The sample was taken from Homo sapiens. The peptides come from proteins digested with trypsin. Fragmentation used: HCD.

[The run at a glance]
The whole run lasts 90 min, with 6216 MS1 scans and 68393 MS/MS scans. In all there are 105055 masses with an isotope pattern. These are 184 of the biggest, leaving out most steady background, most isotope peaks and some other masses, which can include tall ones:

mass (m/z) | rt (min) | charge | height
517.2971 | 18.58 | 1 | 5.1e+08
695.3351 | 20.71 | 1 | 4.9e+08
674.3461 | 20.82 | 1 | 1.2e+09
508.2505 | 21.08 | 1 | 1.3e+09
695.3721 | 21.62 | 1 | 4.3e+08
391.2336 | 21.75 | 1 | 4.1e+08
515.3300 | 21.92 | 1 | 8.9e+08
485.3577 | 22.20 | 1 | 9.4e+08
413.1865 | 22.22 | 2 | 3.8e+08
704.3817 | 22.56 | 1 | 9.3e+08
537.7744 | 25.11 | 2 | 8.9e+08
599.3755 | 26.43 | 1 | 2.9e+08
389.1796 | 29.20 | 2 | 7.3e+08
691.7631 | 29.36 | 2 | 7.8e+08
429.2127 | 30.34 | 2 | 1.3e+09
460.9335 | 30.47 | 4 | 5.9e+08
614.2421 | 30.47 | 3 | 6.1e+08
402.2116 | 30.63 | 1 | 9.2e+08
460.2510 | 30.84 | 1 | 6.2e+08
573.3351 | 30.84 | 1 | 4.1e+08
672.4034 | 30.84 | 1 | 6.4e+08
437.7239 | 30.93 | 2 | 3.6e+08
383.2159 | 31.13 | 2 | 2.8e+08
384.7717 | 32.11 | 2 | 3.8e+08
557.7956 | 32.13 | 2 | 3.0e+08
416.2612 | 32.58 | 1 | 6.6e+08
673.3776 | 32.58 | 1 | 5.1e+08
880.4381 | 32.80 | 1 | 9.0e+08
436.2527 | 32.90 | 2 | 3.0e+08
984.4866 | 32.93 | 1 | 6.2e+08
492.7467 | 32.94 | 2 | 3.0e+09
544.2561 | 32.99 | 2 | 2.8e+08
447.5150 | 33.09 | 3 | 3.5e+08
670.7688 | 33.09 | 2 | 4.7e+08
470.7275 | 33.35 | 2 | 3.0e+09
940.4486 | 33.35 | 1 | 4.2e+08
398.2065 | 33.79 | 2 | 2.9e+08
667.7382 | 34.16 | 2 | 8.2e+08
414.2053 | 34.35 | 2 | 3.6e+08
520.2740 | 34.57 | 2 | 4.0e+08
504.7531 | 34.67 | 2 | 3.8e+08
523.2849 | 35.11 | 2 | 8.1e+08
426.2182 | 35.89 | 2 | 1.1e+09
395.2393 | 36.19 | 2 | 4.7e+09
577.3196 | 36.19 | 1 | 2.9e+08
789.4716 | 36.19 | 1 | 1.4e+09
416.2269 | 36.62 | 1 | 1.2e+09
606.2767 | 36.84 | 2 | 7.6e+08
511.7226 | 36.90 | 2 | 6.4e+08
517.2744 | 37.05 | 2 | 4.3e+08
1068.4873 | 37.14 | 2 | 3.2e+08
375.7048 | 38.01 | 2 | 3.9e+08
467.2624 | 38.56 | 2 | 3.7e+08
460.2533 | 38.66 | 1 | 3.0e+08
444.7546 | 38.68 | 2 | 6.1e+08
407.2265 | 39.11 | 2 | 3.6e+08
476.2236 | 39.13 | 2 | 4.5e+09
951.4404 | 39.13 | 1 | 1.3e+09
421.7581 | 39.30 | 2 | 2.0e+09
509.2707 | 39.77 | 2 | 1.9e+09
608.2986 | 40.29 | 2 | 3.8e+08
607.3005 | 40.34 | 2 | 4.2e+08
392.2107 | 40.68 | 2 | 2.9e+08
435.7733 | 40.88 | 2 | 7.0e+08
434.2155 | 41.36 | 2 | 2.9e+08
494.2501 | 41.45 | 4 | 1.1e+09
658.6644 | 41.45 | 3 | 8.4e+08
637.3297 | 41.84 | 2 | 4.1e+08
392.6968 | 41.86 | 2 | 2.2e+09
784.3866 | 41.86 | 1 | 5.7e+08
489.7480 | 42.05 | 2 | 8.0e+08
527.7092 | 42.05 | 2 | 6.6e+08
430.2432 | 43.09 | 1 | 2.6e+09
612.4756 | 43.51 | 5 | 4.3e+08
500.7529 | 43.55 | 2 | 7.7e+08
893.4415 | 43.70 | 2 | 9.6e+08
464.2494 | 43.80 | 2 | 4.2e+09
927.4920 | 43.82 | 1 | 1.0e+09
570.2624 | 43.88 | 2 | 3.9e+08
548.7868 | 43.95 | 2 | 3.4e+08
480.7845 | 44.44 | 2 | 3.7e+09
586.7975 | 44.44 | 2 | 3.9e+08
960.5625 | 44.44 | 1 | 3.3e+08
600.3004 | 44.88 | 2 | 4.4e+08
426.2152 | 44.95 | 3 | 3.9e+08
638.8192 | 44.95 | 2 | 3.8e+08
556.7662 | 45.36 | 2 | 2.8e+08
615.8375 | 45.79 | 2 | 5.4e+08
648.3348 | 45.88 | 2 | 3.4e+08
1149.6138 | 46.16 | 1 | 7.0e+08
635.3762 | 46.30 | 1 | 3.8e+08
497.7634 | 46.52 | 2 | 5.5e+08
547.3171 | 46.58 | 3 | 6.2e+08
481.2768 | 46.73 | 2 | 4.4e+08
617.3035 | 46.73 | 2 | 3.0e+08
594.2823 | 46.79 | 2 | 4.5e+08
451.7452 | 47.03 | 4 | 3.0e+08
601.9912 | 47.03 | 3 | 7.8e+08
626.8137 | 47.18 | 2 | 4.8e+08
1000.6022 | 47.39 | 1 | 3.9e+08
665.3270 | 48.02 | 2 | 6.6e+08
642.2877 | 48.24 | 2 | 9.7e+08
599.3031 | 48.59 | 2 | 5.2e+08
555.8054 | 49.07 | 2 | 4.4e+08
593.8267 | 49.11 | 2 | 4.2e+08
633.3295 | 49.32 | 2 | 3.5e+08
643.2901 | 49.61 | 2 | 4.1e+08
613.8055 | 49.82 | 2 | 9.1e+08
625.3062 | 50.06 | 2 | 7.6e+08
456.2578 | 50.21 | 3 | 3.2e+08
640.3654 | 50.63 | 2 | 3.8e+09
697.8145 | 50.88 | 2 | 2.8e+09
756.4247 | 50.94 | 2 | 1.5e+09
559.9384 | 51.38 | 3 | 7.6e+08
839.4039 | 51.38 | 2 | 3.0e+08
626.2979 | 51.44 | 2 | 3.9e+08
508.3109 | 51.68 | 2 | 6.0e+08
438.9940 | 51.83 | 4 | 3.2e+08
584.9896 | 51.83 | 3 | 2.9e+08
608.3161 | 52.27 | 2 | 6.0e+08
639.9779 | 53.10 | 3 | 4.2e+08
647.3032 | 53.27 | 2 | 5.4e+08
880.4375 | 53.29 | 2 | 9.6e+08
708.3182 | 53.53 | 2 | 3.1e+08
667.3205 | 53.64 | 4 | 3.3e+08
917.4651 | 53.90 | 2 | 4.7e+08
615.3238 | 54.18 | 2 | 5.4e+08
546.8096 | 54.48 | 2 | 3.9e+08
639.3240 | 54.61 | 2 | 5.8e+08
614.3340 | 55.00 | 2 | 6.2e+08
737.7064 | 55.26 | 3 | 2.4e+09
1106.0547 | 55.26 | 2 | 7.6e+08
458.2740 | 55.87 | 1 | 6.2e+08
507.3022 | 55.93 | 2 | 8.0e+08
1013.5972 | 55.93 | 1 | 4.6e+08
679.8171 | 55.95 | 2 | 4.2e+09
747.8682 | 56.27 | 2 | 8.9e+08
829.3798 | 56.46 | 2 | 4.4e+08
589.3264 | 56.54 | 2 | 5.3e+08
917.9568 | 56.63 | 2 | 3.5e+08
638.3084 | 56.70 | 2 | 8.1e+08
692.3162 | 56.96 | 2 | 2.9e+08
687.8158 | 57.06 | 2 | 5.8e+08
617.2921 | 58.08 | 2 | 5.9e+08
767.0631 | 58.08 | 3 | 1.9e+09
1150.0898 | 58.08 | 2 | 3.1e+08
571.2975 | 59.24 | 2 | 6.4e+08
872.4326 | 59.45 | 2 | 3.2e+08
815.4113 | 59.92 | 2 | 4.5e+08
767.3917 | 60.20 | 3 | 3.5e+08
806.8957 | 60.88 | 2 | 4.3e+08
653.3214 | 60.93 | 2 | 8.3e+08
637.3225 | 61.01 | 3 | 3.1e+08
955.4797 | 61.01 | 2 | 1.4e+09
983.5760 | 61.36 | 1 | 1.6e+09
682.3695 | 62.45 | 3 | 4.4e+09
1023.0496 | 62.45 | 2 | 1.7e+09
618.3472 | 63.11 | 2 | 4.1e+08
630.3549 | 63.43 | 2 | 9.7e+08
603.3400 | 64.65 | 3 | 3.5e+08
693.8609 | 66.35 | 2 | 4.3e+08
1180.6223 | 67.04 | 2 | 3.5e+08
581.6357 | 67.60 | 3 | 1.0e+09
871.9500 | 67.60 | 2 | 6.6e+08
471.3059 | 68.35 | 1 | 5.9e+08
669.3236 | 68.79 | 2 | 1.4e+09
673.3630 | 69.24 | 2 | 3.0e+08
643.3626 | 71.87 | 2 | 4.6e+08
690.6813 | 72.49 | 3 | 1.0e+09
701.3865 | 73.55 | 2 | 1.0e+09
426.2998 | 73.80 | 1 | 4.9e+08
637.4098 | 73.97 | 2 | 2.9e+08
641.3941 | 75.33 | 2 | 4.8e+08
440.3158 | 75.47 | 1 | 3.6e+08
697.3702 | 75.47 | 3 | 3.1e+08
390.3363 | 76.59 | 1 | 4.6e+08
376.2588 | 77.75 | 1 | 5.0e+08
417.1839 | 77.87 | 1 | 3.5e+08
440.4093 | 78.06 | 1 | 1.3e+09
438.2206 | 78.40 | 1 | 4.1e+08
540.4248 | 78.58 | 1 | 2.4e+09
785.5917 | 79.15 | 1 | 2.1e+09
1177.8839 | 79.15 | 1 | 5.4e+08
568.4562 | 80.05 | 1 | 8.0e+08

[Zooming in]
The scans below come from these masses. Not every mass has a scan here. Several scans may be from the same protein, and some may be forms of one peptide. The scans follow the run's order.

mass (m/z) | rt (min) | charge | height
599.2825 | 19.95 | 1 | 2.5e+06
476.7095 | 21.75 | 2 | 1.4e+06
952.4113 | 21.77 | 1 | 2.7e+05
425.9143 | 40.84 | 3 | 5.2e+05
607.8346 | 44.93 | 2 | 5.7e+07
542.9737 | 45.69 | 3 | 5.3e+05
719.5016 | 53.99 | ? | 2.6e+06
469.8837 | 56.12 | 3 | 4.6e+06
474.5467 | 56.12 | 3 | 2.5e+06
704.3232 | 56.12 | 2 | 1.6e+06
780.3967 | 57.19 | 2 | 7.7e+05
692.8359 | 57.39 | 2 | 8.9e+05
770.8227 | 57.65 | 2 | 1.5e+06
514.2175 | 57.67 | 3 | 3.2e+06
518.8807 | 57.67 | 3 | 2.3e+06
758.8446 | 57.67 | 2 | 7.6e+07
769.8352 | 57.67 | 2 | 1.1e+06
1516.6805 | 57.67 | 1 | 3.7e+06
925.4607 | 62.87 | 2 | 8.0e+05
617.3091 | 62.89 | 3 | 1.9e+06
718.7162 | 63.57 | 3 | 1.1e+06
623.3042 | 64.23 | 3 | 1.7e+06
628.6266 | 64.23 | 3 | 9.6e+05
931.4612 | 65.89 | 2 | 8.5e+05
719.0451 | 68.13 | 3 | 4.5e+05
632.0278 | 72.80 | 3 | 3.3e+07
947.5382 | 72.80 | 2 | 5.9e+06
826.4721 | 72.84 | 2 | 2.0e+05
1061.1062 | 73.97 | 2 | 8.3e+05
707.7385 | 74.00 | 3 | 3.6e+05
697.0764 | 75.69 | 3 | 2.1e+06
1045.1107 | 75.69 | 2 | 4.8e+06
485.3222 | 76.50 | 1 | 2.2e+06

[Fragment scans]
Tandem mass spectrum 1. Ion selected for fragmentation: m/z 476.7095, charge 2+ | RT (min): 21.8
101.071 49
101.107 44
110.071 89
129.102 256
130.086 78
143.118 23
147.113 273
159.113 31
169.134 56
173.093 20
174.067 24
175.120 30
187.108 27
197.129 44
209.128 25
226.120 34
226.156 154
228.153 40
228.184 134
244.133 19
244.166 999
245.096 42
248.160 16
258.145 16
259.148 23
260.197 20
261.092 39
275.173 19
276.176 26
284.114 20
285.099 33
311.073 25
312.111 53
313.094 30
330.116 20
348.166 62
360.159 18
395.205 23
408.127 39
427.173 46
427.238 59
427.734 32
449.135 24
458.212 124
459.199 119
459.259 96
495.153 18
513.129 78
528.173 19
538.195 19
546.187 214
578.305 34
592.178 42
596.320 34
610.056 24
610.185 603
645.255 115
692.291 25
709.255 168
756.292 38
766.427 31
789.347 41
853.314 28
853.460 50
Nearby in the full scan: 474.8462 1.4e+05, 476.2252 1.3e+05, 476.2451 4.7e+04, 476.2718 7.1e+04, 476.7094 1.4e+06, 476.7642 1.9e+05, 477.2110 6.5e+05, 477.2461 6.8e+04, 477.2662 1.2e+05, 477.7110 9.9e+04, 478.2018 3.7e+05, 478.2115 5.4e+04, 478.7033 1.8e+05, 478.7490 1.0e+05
Possible sequences:
1) VPM(diox)M(ox)SDPK (confidence 90%)
From: Pigment epithelium-derived factor (SERPINF1, P36955)
Peak identities: K immonium (101.107) | y1-H2O (129.102) | y1-NH3 (130.086) | y1 (147.113) | a2 (169.134) | b2 (197.129) | y2-H2O (226.156) | y2 (244.166) | b3 (360.159) | internal PM(diox)M(ox) (408.127) | y7^2 (427.173) | internal M(diox)M(ox)SD (513.129) | internal PM(diox)M(ox)SD (610.185) | b6-CH4SO (645.255) | y6-CH4SO (692.291) | b6 (709.255) | y6 (756.292) | y7-CH4SO (789.347)

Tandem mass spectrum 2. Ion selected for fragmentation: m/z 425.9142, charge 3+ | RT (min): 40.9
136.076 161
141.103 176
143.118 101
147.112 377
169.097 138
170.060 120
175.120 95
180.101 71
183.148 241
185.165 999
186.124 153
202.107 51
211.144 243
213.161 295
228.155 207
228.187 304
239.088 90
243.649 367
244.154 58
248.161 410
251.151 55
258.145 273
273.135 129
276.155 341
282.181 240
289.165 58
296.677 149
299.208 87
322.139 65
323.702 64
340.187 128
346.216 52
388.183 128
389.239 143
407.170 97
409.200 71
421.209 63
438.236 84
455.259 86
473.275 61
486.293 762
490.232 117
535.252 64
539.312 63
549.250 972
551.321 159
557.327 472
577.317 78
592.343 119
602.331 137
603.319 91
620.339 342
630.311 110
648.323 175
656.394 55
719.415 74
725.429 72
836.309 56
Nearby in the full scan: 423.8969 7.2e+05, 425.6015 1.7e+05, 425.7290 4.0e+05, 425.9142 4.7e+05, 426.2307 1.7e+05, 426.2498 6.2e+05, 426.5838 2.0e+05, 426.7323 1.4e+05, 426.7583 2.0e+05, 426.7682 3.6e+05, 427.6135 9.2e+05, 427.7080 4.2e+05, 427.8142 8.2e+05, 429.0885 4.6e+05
Possible sequences:
1) IK(cam)SSFVAPLEK (confidence 65%)
2) (cam)-IKSSFVAPLEK (confidence 10%)
3) none of these (confidence 25%)
From: Pigment epithelium-derived factor (SERPINF1, P36955), if the peptide is right
Peak identities under the best match: b2-H2O^2 (141.103) | y1 (147.112) | y4^2 (243.649) | y2-H2O (258.145) | y2 (276.155) | b2-NH3 (282.181) | b2 (299.208) | internal SSF (322.139) | internal PLE (340.187) | y3 (389.239) | internal SSFV (421.209) | b4-H2O (455.259) | b4 (473.275) | y4 (486.293) | y5-H2O (539.312) | y5 (557.327) | a5 (592.343) | b5-H2O (602.331) | b5-NH3 (603.319) | b5 (620.339) | y6 (656.394) | b6 (719.415)

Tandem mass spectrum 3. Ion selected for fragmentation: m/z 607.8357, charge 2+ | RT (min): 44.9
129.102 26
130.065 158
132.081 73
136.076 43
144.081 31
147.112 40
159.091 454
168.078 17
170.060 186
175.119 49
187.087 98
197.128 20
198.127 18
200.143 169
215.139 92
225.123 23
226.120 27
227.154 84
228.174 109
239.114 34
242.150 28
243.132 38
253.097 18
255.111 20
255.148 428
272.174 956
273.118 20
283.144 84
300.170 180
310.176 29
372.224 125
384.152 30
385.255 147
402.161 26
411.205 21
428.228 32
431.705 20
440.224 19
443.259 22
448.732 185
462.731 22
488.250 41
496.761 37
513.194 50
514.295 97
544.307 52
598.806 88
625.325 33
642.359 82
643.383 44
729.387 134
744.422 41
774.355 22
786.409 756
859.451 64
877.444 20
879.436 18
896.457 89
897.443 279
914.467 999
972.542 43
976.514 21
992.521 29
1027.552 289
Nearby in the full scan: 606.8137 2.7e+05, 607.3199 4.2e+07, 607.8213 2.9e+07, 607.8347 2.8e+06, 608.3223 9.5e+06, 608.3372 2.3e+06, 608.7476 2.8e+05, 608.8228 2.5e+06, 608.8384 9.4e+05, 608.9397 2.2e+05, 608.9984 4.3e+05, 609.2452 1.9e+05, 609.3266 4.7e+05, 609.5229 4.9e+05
Possible sequences:
1) ELLDTVTAPQK (confidence 90%)
From: Pigment epithelium-derived factor (SERPINF1, P36955)
Peak identities: y1-H2O (129.102) | y1 (147.112) | a2 (215.139) | b2-H2O (225.123) | b2 (243.132) | y3 (372.224) | y4 (443.259) | y5 (544.307) | y6 (643.383) | y7 (744.422) | y8 (859.451) | y9 (972.542)
Likely interfering peptide: WLQGSQELPR, charge 2, m/z 607.32; its peaks: y1 (175.119) | b2 (300.170) | y3 (385.255) | b3 (428.228) | y4 (514.295) | y5 (642.359) | y6 (729.387) | y7 (786.409) | y8 (914.467) | y9 (1027.552)

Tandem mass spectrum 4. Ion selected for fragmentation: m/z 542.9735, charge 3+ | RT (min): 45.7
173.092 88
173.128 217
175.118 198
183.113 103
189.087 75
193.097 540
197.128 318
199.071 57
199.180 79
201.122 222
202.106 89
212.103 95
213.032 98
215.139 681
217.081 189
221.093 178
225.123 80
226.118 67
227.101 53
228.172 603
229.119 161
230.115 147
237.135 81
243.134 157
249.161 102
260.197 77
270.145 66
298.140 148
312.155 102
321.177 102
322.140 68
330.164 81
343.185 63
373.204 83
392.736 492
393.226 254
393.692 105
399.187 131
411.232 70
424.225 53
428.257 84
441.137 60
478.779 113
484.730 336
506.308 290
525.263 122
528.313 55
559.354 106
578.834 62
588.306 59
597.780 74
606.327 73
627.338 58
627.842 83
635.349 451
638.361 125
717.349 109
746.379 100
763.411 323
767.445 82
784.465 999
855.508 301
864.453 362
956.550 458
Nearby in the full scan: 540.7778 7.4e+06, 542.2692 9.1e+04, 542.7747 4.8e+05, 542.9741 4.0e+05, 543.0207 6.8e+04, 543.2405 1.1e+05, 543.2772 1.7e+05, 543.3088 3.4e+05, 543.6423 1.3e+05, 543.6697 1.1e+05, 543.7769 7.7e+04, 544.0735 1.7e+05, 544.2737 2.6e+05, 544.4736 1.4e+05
Compared with scan 3, this peptide measures about 412.24 Da heavier. Shared peaks include scan 3's b2. Shifted by that mass: scan 3's y1 to 559.354 (y4 here), y3 to 784.465 (y6 here), y4 to 855.508 (y7 here), y5 to 956.550 (y8 here).
Possible sequences:
1) ELLDTVTAPQK(cam)NLK (confidence 70%)
2) none of these (confidence 30%)
From: Pigment epithelium-derived factor (SERPINF1, P36955), if the peptide is right
Peak identities: a2 (215.139) | b2-H2O (225.123) | b2 (243.134) | y2 (260.197) | internal TAP (270.145) | internal LDT-H2O (312.155) | internal LDT (330.164) | y6^2 (392.736) | internal PQK(cam) (411.232) | y7^2 (428.257) | y8^2 (478.779) | y9^2 (528.313) | y4 (559.354) | y10^2 (578.834) | b11^2 (627.338) | y11-NH3^2 (627.842) | internal PQK(cam)NL (638.361) | y6-NH3 (767.445) | y6 (784.465) | y7 (855.508) | y8 (956.550)

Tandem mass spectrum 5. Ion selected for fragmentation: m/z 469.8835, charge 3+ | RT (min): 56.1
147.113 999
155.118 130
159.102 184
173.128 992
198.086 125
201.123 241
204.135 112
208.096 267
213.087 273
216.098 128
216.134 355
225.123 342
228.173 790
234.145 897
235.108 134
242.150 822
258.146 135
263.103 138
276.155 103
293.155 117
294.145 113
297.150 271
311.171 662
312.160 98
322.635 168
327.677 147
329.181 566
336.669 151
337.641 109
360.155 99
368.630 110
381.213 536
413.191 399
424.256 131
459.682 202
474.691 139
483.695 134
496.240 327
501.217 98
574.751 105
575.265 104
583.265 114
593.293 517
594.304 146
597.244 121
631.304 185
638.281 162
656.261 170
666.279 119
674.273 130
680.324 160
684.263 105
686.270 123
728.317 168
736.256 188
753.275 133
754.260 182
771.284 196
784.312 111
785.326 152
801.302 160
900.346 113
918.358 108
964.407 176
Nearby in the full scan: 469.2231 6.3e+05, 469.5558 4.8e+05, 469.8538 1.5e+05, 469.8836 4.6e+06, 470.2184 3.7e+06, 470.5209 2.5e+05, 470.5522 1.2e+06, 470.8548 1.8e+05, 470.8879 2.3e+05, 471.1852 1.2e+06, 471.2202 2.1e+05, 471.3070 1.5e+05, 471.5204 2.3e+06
Possible sequences:
1) LQSLFDSPDFSK with an aluminium ion in place of three protons (+23.958 Da) (unlocalised) (confidence 90%)
From: Pigment epithelium-derived factor (SERPINF1, P36955)
Peak identities: y1 (147.113) | internal SL-CO (173.128) | internal QS-H2O (198.086) | internal SL (201.123) | internal PD (213.087) | internal QS (216.098) | y2-H2O (216.134) | b2-NH3 (225.123) | y2 (234.145) | internal FS (235.108) | b2 (242.150) | internal DF (263.103) | y5^2 (297.150) | b3-H2O (311.171) | b3 (329.181) | internal PDF (360.155) | y3 (381.213) | b4-H2O (424.256) | y8-H2O^2 (474.691) | y8^2 (483.695) | y4 (496.240) | y10-H2O^2 (574.751) | y5 (593.293) | y6 (680.324) | b6 (728.317) | y7-H2O (801.302)

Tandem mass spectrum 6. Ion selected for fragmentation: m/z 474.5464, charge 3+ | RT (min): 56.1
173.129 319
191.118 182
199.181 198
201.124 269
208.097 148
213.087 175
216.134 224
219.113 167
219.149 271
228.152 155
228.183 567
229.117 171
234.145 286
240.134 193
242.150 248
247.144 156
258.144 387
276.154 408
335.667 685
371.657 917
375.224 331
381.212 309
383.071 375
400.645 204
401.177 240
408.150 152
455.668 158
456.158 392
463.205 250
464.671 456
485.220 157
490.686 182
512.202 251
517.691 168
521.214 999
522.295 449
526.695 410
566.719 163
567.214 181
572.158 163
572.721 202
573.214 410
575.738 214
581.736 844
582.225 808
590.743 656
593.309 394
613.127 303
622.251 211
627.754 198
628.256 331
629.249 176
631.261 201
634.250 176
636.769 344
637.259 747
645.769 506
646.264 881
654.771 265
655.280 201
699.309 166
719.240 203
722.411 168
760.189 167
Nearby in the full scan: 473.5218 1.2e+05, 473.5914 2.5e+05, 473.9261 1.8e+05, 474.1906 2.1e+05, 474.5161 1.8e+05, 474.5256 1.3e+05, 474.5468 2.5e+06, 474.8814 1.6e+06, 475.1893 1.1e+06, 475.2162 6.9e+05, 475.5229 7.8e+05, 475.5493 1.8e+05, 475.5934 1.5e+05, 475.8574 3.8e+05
Possible sequences: unassigned

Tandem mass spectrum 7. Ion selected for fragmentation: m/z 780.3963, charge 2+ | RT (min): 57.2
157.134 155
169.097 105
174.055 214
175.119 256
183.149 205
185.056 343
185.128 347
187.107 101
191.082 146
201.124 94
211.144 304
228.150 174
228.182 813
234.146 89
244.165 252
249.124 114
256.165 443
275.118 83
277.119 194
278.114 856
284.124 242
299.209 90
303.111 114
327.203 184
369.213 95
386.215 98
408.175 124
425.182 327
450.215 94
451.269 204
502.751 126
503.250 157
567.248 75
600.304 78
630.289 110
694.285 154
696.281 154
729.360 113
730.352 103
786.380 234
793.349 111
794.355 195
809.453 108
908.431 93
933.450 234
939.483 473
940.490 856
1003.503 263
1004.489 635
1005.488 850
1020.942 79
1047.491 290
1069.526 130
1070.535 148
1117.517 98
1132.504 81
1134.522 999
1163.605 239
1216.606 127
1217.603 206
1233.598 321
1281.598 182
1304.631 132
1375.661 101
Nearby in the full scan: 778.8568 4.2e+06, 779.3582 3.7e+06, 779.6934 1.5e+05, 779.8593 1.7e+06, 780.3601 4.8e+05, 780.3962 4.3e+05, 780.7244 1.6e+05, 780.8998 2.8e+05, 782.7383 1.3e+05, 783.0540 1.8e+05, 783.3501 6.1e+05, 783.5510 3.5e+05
Possible sequences:
1) LAAAVSNFGYDLYR (confidence 99%)
From: Pigment epithelium-derived factor (SERPINF1, P36955)
Peak identities: a2 (157.134) | y1 (175.119) | b2 (185.128) | b3 (256.165) | a4 (299.209) | b4 (327.203) | y3 (451.269) | y5 (729.360) | y6 (786.380) | y7 (933.450) | y8 (1047.491) | y9 (1134.522) | y10 (1233.598) | y11 (1304.631) | y12 (1375.661)

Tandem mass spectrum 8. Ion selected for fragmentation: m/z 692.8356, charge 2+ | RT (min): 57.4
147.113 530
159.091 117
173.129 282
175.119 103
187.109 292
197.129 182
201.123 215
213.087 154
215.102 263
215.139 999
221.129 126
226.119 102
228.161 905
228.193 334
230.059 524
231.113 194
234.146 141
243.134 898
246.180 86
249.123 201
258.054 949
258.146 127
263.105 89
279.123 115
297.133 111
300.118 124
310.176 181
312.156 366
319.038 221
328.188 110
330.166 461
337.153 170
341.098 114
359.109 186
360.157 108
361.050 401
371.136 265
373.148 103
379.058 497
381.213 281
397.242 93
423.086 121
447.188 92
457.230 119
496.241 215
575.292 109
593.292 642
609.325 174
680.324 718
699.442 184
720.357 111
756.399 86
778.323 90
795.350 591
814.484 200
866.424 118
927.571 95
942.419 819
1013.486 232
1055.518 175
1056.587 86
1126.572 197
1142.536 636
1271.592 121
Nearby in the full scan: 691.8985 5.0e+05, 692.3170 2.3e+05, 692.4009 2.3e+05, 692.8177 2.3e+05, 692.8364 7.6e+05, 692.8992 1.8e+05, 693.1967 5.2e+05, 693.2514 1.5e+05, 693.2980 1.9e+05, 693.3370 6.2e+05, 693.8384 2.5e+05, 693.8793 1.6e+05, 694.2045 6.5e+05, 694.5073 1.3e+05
Relative to scan 5, this peptide measures about 22.97 Da lighter. The peaks in common include that scan's y1, y2, y3, y4, y5 and y6.
Possible sequences:
1) LQ(deam)SLFDSPDFSK (confidence 99%)
From: Pigment epithelium-derived factor (SERPINF1, P36955)
Peak identities: y1 (147.113) | internal SL-CO (173.129) | internal SL (201.123) | internal PD (213.087) | a2 (215.139) | y2 (234.146) | b2 (243.134) | internal FD (263.105) | internal DSP (300.118) | b3-H2O (312.156) | b3 (330.166) | internal PDF (360.157) | y3 (381.213) | internal FDSP (447.188) | y4 (496.241) | y5 (593.292) | y6 (680.324) | y7-NH3 (778.323) | y7 (795.350) | y8 (942.419) | y10 (1142.536)

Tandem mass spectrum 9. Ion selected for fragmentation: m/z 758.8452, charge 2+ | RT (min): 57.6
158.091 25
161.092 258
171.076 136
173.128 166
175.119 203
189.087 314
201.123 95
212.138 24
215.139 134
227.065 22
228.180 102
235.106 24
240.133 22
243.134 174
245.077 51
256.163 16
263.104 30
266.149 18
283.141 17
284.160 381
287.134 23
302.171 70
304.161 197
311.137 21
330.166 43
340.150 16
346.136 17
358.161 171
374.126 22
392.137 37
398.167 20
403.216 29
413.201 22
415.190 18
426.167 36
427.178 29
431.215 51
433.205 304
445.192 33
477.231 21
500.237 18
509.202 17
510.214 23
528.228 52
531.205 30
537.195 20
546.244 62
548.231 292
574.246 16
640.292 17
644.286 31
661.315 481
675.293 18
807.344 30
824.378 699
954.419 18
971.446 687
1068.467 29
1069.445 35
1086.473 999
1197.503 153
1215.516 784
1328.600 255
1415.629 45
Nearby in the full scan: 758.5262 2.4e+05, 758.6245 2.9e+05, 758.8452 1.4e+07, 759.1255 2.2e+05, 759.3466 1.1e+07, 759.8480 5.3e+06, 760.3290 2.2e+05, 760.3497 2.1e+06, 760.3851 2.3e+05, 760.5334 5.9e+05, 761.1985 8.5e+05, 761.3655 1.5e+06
Possible sequences:
1) TSLEDFYLDEER (confidence 99%)
From: Pigment epithelium-derived factor (SERPINF1, P36955)
Peak identities: y1-NH3 (158.091) | a2 (161.092) | b2-H2O (171.076) | internal SL-CO (173.128) | y1 (175.119) | b2 (189.087) | internal SL (201.123) | internal LE-CO (215.139) | internal ED-H2O (227.065) | internal DF-CO (235.106) | internal LE (243.134) | internal ED (245.077) | internal DF (263.104) | b3-H2O (284.160) | y2-NH3 (287.134) | b3 (302.171) | y2 (304.161) | internal FY (311.137) | internal SLE (330.166) | internal LED-H2O (340.150) | internal LED (358.161) | a4 (403.216) | b4-H2O (413.201) | y3-H2O (415.190) | internal DFY (426.167) | b4 (431.215) | y3 (433.205) | internal SLED (445.192) | b5-H2O (528.228) | y4-NH3 (531.205) | b5 (546.244) | y4 (548.231) | y5-NH3 (644.286) | y5 (661.315) | b6-H2O (675.293) | y6-NH3 (807.344) | y6 (824.378) | y7-NH3 (954.419) | y7 (971.446) | y8-H2O (1068.467) | y8-NH3 (1069.445) | y8 (1086.473) | y9-H2O (1197.503) | y9 (1215.516) | y10 (1328.600) | y11 (1415.629)

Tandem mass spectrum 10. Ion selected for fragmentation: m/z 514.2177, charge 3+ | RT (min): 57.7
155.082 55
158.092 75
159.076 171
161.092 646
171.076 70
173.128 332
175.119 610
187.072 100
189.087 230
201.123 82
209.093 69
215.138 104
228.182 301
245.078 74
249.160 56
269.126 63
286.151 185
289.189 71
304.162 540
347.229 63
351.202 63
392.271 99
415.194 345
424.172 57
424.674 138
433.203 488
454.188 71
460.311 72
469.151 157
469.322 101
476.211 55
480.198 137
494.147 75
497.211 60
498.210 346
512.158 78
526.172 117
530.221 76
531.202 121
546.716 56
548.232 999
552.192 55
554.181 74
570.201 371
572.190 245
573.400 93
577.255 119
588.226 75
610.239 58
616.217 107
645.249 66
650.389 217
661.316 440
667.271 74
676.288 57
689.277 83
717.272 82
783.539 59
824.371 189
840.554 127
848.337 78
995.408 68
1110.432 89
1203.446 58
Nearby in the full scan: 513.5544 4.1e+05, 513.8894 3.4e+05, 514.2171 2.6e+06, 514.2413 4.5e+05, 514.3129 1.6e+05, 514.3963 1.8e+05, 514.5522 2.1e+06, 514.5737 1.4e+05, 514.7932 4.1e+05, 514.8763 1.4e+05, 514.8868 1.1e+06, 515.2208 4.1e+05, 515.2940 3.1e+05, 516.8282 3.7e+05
Compared with scan 9, the neutral mass is about 23.96 Da heavier. The peaks in common include scan 9's b2, y1, y2 and y3. Shifted by that mass: scan 9's y4 to 572.190, y6 to 848.337, y7 to 995.408, y8 to 1110.432.
Possible sequences:
1) TSLEDFYLDEER and an aluminium ion in place of three protons (+23.958 Da), position not fixed by the fragments (confidence 90%)
From: Pigment epithelium-derived factor (SERPINF1, P36955)
Peak identities: y1-NH3 (158.092) | a2 (161.092) | b2-H2O (171.076) | internal SL-CO (173.128) | y1 (175.119) | b2 (189.087) | internal SL (201.123) | internal ED (245.078) | y2-H2O (286.151) | y2 (304.162) | y3-H2O (415.194) | y6^2 (424.674) | y3 (433.203) | y7^2 (498.210) | y8-H2O^2 (546.716) | y4-H2O (554.181) | y4 (572.190) | y6 (848.337) | y7 (995.408) | y8 (1110.432)

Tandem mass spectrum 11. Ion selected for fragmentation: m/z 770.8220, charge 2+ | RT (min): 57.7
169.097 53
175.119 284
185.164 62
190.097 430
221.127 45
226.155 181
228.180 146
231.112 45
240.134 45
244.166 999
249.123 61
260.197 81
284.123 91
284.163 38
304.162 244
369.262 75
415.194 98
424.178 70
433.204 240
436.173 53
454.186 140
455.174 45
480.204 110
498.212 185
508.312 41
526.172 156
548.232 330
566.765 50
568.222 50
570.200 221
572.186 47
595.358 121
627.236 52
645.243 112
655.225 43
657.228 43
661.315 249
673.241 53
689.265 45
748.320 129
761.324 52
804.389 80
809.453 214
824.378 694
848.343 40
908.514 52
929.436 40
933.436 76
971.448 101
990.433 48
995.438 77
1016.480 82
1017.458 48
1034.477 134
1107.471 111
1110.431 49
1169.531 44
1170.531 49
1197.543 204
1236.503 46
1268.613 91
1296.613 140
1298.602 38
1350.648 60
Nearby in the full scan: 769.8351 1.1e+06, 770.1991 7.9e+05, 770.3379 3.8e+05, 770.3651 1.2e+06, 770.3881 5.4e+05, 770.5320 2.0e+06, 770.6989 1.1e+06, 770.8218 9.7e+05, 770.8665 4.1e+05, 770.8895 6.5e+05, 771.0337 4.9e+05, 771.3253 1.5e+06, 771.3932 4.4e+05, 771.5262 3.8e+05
Same neutral mass as scan 10, at another charge and at about the same time. A modification may sit on another residue here, which would move the fragments between the two sites. Shared peaks include that scan's y1, y2 and y3.
Possible sequences:
1) TSLEDFYLDEER and an aluminium ion in place of three protons (+23.958 Da), position not fixed by the fragments (confidence 90%)
From: Pigment epithelium-derived factor (SERPINF1, P36955)
Peak identities: y1 (175.119) | b3-H2O (284.163) | y2 (304.162) | y3-H2O (415.194) | y3 (433.204) | b4 (455.174) | y4 (548.232) | b5 (570.200) | y5 (661.315) | y6 (824.378) | y7 (971.448)

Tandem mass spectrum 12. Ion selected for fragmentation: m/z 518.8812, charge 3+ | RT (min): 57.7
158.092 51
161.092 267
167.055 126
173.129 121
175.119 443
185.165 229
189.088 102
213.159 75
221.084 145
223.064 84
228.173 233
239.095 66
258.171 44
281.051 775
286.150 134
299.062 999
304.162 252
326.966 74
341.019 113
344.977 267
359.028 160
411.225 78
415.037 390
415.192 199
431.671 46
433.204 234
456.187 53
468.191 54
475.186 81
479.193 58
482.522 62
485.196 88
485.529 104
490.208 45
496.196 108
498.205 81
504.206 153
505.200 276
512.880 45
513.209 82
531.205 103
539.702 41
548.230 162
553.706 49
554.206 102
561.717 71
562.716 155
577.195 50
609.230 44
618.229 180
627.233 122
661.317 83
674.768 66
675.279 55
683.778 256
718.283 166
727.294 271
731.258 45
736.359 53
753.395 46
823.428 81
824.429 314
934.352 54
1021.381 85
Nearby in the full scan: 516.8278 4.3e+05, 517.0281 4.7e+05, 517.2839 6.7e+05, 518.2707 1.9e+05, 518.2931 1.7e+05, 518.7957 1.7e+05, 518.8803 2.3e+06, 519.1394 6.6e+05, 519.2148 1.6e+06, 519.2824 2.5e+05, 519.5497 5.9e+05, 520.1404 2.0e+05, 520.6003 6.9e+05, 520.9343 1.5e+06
Relative to scan 9, the neutral mass is about 37.95 Da heavier. The peaks in common include that scan's b2, y1, y2, y3, y4 and y5.
Possible sequences:
1) TSLEDFYLDEER with a calcium ion in place of two protons (+37.947 Da) (unlocalised) (confidence 90%)
From: Pigment epithelium-derived factor (SERPINF1, P36955)
Peak identities: y1-NH3 (158.092) | a2 (161.092) | y1 (175.119) | b2 (189.088) | y2-H2O (286.150) | y2 (304.162) | y3-H2O (415.192) | y3 (433.204) | y10^3 (456.187) | y11^3 (485.196) | y11^3 iso1 (485.529) | p-H2O^3 (512.880) | p-NH3^3 (513.209) | y4-NH3 (531.205) | y4 (548.230) | y8-H2O^2 (553.706) | y8-NH3^2 (554.206) | y8^2 (562.716) | internal D(ca)FYL (577.195) | y9-H2O^2 (618.229) | y9^2 (627.233) | y5 (661.317) | y10-H2O^2 (674.768) | y10^2 (683.778) | y11-H2O^2 (718.283) | y11^2 (727.294) | b6 (731.258)

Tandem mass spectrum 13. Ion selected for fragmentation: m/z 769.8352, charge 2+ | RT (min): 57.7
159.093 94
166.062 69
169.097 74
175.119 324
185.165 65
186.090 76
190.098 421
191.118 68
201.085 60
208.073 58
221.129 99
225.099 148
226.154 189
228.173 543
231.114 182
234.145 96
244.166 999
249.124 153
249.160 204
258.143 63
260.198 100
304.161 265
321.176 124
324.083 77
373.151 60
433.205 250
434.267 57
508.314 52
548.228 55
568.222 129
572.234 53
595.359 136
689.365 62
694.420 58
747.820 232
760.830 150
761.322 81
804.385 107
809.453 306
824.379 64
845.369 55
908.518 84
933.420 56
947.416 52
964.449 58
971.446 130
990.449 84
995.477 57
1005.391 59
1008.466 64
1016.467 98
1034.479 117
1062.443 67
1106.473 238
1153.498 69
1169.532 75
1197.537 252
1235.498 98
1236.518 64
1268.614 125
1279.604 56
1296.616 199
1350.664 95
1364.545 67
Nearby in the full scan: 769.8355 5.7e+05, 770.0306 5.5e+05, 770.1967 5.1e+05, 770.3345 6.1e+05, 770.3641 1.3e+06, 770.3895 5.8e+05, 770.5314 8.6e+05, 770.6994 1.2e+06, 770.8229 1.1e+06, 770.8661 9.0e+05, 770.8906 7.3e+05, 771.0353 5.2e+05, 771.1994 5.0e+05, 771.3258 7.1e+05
Compared with scan 9, this peptide measures about 21.98 Da heavier. Shared peaks include that scan's y1, y2, y3, y4, y6 and y7. Moved by the same mass: that scan's b5 to 568.222.
Possible sequences:
1) TSLEDFYLDEER and a sodium ion in place of a proton (+21.982 Da), position not fixed by the fragments (confidence 90%)
From: Pigment epithelium-derived factor (SERPINF1, P36955)
Peak identities: y1 (175.119) | y2 (304.161) | y3 (433.205) | y4 (548.228) | b5 (568.222) | p-H2O^2 (760.830) | p-NH3^2 (761.322) | y6 (824.379) | y7 (971.446) | b9 (1106.473) | b10 (1235.498) | b11 (1364.545)

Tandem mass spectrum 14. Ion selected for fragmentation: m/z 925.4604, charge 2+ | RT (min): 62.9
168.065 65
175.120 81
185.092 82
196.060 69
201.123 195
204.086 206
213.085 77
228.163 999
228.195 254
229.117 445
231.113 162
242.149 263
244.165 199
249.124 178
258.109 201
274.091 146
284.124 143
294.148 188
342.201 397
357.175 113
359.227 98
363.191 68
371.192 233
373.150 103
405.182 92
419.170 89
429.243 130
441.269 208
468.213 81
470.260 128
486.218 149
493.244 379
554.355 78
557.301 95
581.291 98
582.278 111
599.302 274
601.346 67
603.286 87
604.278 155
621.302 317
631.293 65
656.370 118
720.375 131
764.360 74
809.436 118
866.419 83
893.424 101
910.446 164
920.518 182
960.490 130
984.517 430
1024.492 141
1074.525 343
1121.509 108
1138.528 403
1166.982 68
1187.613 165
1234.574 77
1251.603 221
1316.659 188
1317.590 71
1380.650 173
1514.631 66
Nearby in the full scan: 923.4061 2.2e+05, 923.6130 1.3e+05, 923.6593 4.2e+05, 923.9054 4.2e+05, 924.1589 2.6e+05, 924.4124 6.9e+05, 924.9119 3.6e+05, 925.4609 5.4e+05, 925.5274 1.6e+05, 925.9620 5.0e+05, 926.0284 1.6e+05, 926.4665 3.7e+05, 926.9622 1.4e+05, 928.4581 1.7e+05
Possible sequences:
1) LDLQEINNW(kyn)VQAQM(ox)K (confidence 90%)
From: Pigment epithelium-derived factor (SERPINF1, P36955)
Peak identities: a2 (201.123) | b2 (229.117) | y2 (294.148) | b3 (342.201) | internal DLQ (357.175) | internal LQE (371.192) | y3-NH3 (405.182) | y4-CH4SO (429.243) | b4 (470.260) | internal DLQE (486.218) | y4 (493.244) | y5-CH4SO (557.301) | b5-H2O (581.291) | b5-NH3 (582.278) | b5 (599.302) | y5-NH3 (604.278) | y5 (621.302) | y6-CH4SO (656.370) | y6 (720.375) | y7-NH3 (893.424) | y7 (910.446) | y8-CH4SO (960.490) | y8 (1024.492) | y9-CH4SO (1074.525) | y9-NH3 (1121.509) | y9 (1138.528) | y10-CH4SO (1187.613) | y10-NH3 (1234.574) | y10 (1251.603) | y11-CH4SO (1316.659) | y11 (1380.650)

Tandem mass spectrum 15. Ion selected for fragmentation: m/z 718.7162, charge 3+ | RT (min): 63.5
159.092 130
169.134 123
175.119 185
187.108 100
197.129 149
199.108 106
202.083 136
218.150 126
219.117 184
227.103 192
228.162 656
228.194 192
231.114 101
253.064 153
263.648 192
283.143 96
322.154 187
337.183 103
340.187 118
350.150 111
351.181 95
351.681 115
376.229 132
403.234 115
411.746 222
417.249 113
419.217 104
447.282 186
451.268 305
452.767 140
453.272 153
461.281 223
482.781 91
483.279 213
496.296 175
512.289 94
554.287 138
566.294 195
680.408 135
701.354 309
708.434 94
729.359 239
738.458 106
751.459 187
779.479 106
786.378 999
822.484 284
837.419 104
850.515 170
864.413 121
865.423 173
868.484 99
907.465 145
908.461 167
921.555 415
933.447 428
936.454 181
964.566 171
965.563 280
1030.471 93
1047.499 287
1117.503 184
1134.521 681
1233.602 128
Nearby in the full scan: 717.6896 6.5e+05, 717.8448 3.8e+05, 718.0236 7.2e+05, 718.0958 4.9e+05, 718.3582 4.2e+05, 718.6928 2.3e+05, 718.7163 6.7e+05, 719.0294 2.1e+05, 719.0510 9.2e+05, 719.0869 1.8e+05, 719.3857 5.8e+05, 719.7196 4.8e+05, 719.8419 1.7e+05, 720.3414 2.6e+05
Compared with scan 7, the neutral mass is about 594.35 Da heavier. Shared peaks include scan 7's y1, y3, y5, y6, y7, y8, y9 and y10. Moved by the same mass: that scan's b2 to 779.479 (b7 here), b3 to 850.515 (b8 here), b4 to 921.555 (b9 here).
Possible sequences:
1) VPVNK(cam)LAAAVSNFGYDLYR (confidence 70%)
2) none of these (confidence 30%)
From: Pigment epithelium-derived factor (SERPINF1, P36955), if the peptide is right
Peak identities: a2 (169.134) | y1 (175.119) | internal VS (187.108) | b2 (197.129) | internal SN (202.083) | b8-NH3^2 (417.249) | y3 (451.268) | b9-NH3^2 (452.767) | b9-NH3^2 iso1 (453.272) | b9^2 (461.281) | y4 (566.294) | internal PVNK(cam)LA (680.408) | b6 (708.434) | y5 (729.359) | b7 (779.479) | y6 (786.378) | b8 (850.515) | b9 (921.555) | y7 (933.447) | y8-NH3 (1030.471) | y8 (1047.499) | y9-NH3 (1117.503) | y9 (1134.521) | y10 (1233.602)

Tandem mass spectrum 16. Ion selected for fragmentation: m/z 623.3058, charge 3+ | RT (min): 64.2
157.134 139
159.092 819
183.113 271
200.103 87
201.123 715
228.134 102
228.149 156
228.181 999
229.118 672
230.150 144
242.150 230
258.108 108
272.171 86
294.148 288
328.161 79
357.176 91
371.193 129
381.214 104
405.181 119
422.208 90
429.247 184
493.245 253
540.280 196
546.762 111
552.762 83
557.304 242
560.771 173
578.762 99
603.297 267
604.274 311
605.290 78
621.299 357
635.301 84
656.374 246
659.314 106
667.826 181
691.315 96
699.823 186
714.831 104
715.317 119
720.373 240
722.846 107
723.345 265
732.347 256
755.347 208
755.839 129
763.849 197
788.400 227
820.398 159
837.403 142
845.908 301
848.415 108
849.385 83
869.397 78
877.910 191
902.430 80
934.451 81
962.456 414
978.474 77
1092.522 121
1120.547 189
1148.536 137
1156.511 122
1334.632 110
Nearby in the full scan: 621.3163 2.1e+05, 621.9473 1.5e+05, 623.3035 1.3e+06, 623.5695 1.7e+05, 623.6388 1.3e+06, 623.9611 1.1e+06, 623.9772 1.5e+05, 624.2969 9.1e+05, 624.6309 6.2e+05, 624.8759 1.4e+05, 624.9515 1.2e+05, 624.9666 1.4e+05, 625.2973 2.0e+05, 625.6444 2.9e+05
Possible sequences: no peptide assigned

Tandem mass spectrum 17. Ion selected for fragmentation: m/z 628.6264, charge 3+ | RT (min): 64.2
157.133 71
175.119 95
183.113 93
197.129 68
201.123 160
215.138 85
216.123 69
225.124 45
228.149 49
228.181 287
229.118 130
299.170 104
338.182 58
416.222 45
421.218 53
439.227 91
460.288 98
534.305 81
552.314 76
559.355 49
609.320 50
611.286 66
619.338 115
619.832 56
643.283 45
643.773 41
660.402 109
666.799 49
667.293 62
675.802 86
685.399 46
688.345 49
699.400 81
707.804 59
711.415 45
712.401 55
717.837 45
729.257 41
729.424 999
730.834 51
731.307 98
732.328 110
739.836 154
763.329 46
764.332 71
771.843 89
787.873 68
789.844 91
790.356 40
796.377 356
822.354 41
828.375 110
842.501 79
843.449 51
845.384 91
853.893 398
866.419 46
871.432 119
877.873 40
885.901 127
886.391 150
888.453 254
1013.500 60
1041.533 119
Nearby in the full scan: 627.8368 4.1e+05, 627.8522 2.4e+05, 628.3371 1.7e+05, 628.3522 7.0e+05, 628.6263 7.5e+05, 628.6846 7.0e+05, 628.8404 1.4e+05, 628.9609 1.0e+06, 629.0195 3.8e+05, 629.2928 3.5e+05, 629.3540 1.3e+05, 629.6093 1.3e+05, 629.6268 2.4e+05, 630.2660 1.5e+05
Possible sequences: unassigned

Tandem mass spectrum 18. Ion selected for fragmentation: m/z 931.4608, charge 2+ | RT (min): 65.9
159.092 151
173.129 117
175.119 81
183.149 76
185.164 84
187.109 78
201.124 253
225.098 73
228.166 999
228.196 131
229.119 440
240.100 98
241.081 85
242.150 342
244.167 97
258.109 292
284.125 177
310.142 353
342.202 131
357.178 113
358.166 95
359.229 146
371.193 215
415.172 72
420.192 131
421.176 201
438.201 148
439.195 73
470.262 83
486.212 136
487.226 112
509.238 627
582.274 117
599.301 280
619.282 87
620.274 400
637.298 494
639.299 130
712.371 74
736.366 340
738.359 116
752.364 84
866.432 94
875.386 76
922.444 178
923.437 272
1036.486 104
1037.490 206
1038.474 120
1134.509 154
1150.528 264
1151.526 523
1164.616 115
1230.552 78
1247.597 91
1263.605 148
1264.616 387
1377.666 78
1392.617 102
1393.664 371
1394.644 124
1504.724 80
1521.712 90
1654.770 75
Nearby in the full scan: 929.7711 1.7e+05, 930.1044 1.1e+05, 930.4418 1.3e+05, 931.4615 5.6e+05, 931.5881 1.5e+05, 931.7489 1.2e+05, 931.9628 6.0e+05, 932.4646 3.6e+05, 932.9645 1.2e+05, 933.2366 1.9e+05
Relative to scan 14, this peptide measures about 12.00 Da heavier. Shared peaks include that scan's b2, b3, b4 and b5. Moved by the same mass: that scan's y7 to 922.444, y8 to 1036.486, y9 to 1150.528, y10 to 1263.605.
Possible sequences:
1) LDLQEINNWVQAQM(diox)K (confidence 80%)
2) none of these (confidence 20%)
From: Pigment epithelium-derived factor (SERPINF1, P36955), if the peptide is right
Peak identities: W immonium (159.092) | a2 (201.124) | b2 (229.119) | internal QE-H2O (240.100) | internal LQ (242.150) | internal QE (258.109) | y2 (310.142) | b3 (342.202) | internal DLQ (357.178) | internal LQE (371.193) | internal NNW (415.172) | y3-H2O (420.192) | y3-NH3 (421.176) | y3 (438.201) | b4 (470.262) | y4 (509.238) | b5-NH3 (582.274) | b5 (599.301) | y5-NH3 (620.274) | y5 (637.298) | y6 (736.366) | y7 (922.444) | b8-NH3 (923.437) | y8 (1036.486) | y9 (1150.528) | y10 (1263.605)

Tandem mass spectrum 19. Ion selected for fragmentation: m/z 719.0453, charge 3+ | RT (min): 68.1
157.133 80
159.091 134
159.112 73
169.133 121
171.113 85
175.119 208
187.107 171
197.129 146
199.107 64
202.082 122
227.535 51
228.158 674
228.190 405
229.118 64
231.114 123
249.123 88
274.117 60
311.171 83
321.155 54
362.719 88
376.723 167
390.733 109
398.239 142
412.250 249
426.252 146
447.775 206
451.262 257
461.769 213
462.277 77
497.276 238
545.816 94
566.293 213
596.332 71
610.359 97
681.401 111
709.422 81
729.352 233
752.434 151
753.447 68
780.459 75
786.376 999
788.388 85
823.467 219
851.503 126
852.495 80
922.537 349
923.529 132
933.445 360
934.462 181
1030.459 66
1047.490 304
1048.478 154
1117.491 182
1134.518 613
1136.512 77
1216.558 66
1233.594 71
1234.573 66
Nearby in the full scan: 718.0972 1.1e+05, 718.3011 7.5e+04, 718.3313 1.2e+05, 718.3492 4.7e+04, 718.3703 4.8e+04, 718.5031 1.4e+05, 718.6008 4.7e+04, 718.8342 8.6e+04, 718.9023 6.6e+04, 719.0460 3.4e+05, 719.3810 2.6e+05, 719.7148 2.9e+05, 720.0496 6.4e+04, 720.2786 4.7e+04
Compared with scan 7, this peptide measures about 595.34 Da heavier. The peaks in common include that scan's y1, y3, y5, y6, y7, y8, y9 and y10. Moved by the same mass: scan 7's b2 to 780.459 (b7 here), b3 to 851.503 (b8 here), b4 to 922.537 (b9 here).
Possible sequences:
1) VPVNK(cm)LAAAVSNFGYDLYR (confidence 70%)
2) none of these (confidence 30%)
From: Pigment epithelium-derived factor (SERPINF1, P36955), if the peptide is right
Peak identities: internal VS-CO (159.112) | a2 (169.133) | internal AV (171.113) | y1 (175.119) | internal VS (187.107) | b2 (197.129) | internal SN (202.082) | internal DL (229.118) | internal PVN (311.171) | y2-NH3 (321.155) | b7^2 (390.733) | b8^2 (426.252) | y3 (451.262) | b9^2 (461.769) | b11-H2O^2 (545.816) | y4 (566.293) | b5 (596.332) | internal PVNK(cm)L (610.359) | b6 (709.422) | y5 (729.352) | b7 (780.459) | y6 (786.376) | b8 (851.503) | b9 (922.537) | y7 (933.445) | y8-NH3 (1030.459) | y8 (1047.490) | y9-NH3 (1117.491) | y9 (1134.518) | y10-NH3 (1216.558) | y10 (1233.594)

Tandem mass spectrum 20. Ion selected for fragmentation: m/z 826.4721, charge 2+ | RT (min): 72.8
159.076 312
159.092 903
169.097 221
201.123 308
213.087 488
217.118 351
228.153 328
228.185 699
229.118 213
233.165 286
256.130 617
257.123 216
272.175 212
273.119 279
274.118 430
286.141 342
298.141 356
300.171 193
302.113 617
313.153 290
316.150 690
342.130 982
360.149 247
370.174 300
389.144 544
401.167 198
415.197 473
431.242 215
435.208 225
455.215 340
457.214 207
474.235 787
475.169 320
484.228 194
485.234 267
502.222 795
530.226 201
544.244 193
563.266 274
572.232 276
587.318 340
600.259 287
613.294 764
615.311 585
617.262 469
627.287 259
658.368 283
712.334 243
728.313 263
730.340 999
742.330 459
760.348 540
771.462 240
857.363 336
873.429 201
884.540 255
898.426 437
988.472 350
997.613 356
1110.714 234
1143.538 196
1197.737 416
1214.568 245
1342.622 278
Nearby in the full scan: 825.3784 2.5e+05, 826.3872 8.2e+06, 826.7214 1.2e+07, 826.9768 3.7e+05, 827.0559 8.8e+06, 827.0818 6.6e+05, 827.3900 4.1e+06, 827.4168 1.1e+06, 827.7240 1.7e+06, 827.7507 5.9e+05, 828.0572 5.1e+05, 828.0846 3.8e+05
Possible sequences:
1) PDEISILLLGVAHFK (confidence 99%)
From: Pigment epithelium-derived factor (SERPINF1, P36955)
Peak identities: b2 (213.087) | b3 (342.130) | y3 (431.242) | b4 (455.215) | y6 (658.368) | y7 (771.462) | y8 (884.540) | y9 (997.613) | y10 (1110.714) | y11 (1197.737)

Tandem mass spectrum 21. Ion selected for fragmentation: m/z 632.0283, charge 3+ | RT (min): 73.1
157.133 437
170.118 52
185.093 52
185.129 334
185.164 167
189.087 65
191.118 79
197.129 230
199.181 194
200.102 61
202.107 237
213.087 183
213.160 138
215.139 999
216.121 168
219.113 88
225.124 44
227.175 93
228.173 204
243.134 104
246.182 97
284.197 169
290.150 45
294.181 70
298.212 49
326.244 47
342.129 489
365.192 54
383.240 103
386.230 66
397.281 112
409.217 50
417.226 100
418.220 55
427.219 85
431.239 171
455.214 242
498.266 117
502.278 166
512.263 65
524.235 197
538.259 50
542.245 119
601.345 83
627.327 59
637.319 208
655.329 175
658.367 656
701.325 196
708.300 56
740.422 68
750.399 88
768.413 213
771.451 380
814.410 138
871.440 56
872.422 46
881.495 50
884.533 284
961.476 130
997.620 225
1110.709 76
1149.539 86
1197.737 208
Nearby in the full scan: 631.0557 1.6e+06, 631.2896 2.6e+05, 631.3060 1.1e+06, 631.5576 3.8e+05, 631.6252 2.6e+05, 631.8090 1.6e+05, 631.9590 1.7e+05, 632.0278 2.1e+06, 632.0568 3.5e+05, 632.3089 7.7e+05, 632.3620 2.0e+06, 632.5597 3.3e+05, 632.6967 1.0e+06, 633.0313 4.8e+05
Compared with scan 20, the neutral mass is about 242.13 Da heavier. The peaks in common include scan 20's y3, y6, y7, y8, y9, y10 and y11. Shifted by that mass: scan 20's b2 to 455.214 (b4 here).
Possible sequences:
1) EIPDEISILLLGVAHFK (confidence 99%)
From: Pigment epithelium-derived factor (SERPINF1, P36955)
Peak identities: a2 (215.139) | y3^2 (216.121) | b2-H2O (225.124) | b2 (243.134) | internal LLG (284.197) | y2 (294.181) | internal PDE (342.129) | internal GVAH (365.192) | y7^2 (386.230) | internal LLLG (397.281) | a4 (427.219) | y3 (431.239) | b4 (455.214) | y4 (502.278) | internal PDEIS (542.245) | y5 (601.345) | internal PDEISI (655.329) | y6 (658.367) | y7 (771.451) | y8 (884.533) | y9 (997.620) | y10 (1110.709) | y11 (1197.737)

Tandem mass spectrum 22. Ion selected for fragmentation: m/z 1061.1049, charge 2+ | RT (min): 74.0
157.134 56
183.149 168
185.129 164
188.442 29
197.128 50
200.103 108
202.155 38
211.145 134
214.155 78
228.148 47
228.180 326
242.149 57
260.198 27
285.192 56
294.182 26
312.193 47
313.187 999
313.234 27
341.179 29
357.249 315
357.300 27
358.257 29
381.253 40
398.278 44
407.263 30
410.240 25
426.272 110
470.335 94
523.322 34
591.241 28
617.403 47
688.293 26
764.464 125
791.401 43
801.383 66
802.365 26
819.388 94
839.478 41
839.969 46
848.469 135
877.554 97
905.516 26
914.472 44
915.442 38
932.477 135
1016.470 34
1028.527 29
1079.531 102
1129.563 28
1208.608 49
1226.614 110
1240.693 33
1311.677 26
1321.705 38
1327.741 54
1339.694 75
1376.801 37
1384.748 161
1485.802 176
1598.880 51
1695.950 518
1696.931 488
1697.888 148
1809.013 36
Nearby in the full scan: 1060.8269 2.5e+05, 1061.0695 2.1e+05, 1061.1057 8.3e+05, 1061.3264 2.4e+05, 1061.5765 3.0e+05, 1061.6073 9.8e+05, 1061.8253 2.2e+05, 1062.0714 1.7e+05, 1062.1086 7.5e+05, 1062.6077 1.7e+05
Possible sequences:
1) IAQLPLTGSM(diox)SIIFFLPLK (confidence 85%)
2) none of these (confidence 15%)
From: Pigment epithelium-derived factor (SERPINF1, P36955)
Peak identities: a2 (157.134) | internal LP-CO (183.149) | b2 (185.129) | internal AQ (200.103) | internal LP (211.145) | internal QL-CO (214.155) | internal QL (242.149) | y2 (260.198) | a3 (285.192) | internal PLT-H2O (294.182) | internal PLT (312.193) | b3 (313.187) | y3 (357.249) | a4 (398.278) | internal AQLP (410.240) | b4 (426.272) | y4 (470.335) | b5 (523.322) | y5 (617.403) | y6 (764.464) | y15-H2O^2 (839.478) | y15-NH3^2 (839.969) | y15^2 (848.469) | y7 (877.554) | y10 (1240.693) | y11 (1327.741) | y12 (1384.748) | y13 (1485.802) | y14 (1598.880) | y15 (1695.950) | y16 (1809.013)

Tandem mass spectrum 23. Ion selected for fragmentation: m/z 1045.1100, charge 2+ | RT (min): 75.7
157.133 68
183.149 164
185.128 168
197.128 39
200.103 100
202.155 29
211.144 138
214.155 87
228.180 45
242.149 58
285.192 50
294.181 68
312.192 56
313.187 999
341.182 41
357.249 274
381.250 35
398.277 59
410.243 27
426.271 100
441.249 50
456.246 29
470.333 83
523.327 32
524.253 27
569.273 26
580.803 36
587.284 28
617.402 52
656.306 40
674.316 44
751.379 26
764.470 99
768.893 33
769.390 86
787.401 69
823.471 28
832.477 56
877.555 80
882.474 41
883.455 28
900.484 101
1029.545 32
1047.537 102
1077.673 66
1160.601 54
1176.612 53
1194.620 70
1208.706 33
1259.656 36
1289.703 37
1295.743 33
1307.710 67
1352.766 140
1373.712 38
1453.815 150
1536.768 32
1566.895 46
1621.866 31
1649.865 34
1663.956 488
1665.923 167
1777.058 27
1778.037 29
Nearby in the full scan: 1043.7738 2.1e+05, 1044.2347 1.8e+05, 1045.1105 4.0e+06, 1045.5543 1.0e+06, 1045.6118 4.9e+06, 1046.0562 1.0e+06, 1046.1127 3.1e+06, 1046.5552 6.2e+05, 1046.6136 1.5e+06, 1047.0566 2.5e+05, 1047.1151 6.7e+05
Relative to scan 22, this peptide measures about 31.99 Da lighter. Shared peaks include scan 22's b3, b4, b5, y3, y4, y5, y6 and y7. Moved by the same mass: scan 22's y10 to 1208.706, y11 to 1295.743, y12 to 1352.766, y13 to 1453.815, y14 to 1566.895.
Possible sequences:
1) IAQLPLTGSMSIIFFLPLK (confidence 99%)
From: Pigment epithelium-derived factor (SERPINF1, P36955)
Peak identities: a2 (157.133) | internal LP-CO (183.149) | b2 (185.128) | internal AQ (200.103) | internal LP (211.144) | internal QL-CO (214.155) | internal QL (242.149) | a3 (285.192) | internal PLT (312.192) | b3 (313.187) | y3 (357.249) | a4 (398.277) | internal AQLP (410.243) | b4 (426.271) | internal PLTGS (456.246) | y4 (470.333) | b5 (523.327) | internal PLTGSM (587.284) | y5 (617.402) | y6 (764.470) | y15-H2O^2 (823.471) | y15^2 (832.477) | y7 (877.555) | y9 (1077.673) | y10 (1208.706) | y11 (1295.743) | y12 (1352.766) | y13 (1453.815) | y14 (1566.895) | y15 (1663.956)
Likely interfering peptide: ELDRDTVFALVNYIFFK, charge 2, m/z 1045.55; its peaks: y2 (294.181) | y3 (441.249) | b10 (1160.601) | b11 (1259.656) | b12 (1373.712) | b13 (1536.768)

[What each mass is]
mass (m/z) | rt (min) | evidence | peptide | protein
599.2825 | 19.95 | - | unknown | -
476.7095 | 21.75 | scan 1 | VPM(diox)M(ox)SDPK | SERPINF1
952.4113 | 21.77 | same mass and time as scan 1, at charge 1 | VPM(diox)M(ox)SDPK | SERPINF1
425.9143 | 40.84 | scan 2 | IK(cam)SSFVAPLEK (uncertain) | SERPINF1, if the peptide is right
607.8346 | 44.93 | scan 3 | ELLDTVTAPQK | SERPINF1
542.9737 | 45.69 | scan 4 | ELLDTVTAPQK(cam)NLK (uncertain) | SERPINF1, if the peptide is right
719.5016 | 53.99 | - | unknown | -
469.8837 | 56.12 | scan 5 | LQSLFDSPDFSK with an aluminium ion in place of three protons (+23.958 Da); the site is not settled | SERPINF1
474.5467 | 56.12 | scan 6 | unknown | -
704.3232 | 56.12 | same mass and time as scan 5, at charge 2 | LQSLFDSPDFSK and an aluminium ion in place of three protons (+23.958 Da), position not fixed by the fragments | SERPINF1
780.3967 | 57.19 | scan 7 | LAAAVSNFGYDLYR | SERPINF1
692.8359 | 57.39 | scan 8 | LQ(deam)SLFDSPDFSK | SERPINF1
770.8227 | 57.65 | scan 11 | TSLEDFYLDEER, carrying an aluminium ion in place of three protons (+23.958 Da) at an undetermined site | SERPINF1
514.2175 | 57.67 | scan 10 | TSLEDFYLDEER and an aluminium ion in place of three protons (+23.958 Da), position not fixed by the fragments | SERPINF1
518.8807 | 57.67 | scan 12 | TSLEDFYLDEER and a calcium ion in place of two protons (+37.947 Da), position not fixed by the fragments | SERPINF1
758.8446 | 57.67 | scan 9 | TSLEDFYLDEER | SERPINF1
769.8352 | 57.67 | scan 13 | TSLEDFYLDEER, carrying a sodium ion in place of a proton (+21.982 Da) at an undetermined site | SERPINF1
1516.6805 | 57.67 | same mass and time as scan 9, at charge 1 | TSLEDFYLDEER | SERPINF1
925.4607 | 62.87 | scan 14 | LDLQEINNW(kyn)VQAQM(ox)K | SERPINF1
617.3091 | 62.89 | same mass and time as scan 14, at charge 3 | LDLQEINNW(kyn)VQAQM(ox)K | SERPINF1
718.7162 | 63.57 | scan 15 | VPVNK(cam)LAAAVSNFGYDLYR (uncertain) | SERPINF1, if the peptide is right
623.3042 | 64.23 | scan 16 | unknown | -
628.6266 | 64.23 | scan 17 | unknown | -
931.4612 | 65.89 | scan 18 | LDLQEINNWVQAQM(diox)K (uncertain) | SERPINF1, if the peptide is right
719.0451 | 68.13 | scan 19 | VPVNK(cm)LAAAVSNFGYDLYR (uncertain) | SERPINF1, if the peptide is right
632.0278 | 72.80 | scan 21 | EIPDEISILLLGVAHFK | SERPINF1
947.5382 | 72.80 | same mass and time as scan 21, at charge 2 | EIPDEISILLLGVAHFK | SERPINF1
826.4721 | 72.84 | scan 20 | PDEISILLLGVAHFK | SERPINF1
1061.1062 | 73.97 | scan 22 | IAQLPLTGSM(diox)SIIFFLPLK | SERPINF1
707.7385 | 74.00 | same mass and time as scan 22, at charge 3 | IAQLPLTGSM(diox)SIIFFLPLK | SERPINF1
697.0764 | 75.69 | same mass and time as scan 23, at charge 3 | IAQLPLTGSMSIIFFLPLK | SERPINF1
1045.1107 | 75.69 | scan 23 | IAQLPLTGSMSIIFFLPLK | SERPINF1
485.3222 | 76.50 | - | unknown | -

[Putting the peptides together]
- Scans 1, 3, 5, 7, 8, 9, 10, 11, 12, 13, 14, 20, 21, 22 and 23: 9 peptides of Pigment epithelium-derived factor (SERPINF1, P36955). These scans cover residues 54-67, 124-134, 175-189, 198-214, 226-237, 241-248, 263-281 and 334-345 of its 418 residues. Scans 2, 4, 15, 18 and 19 may belong here too.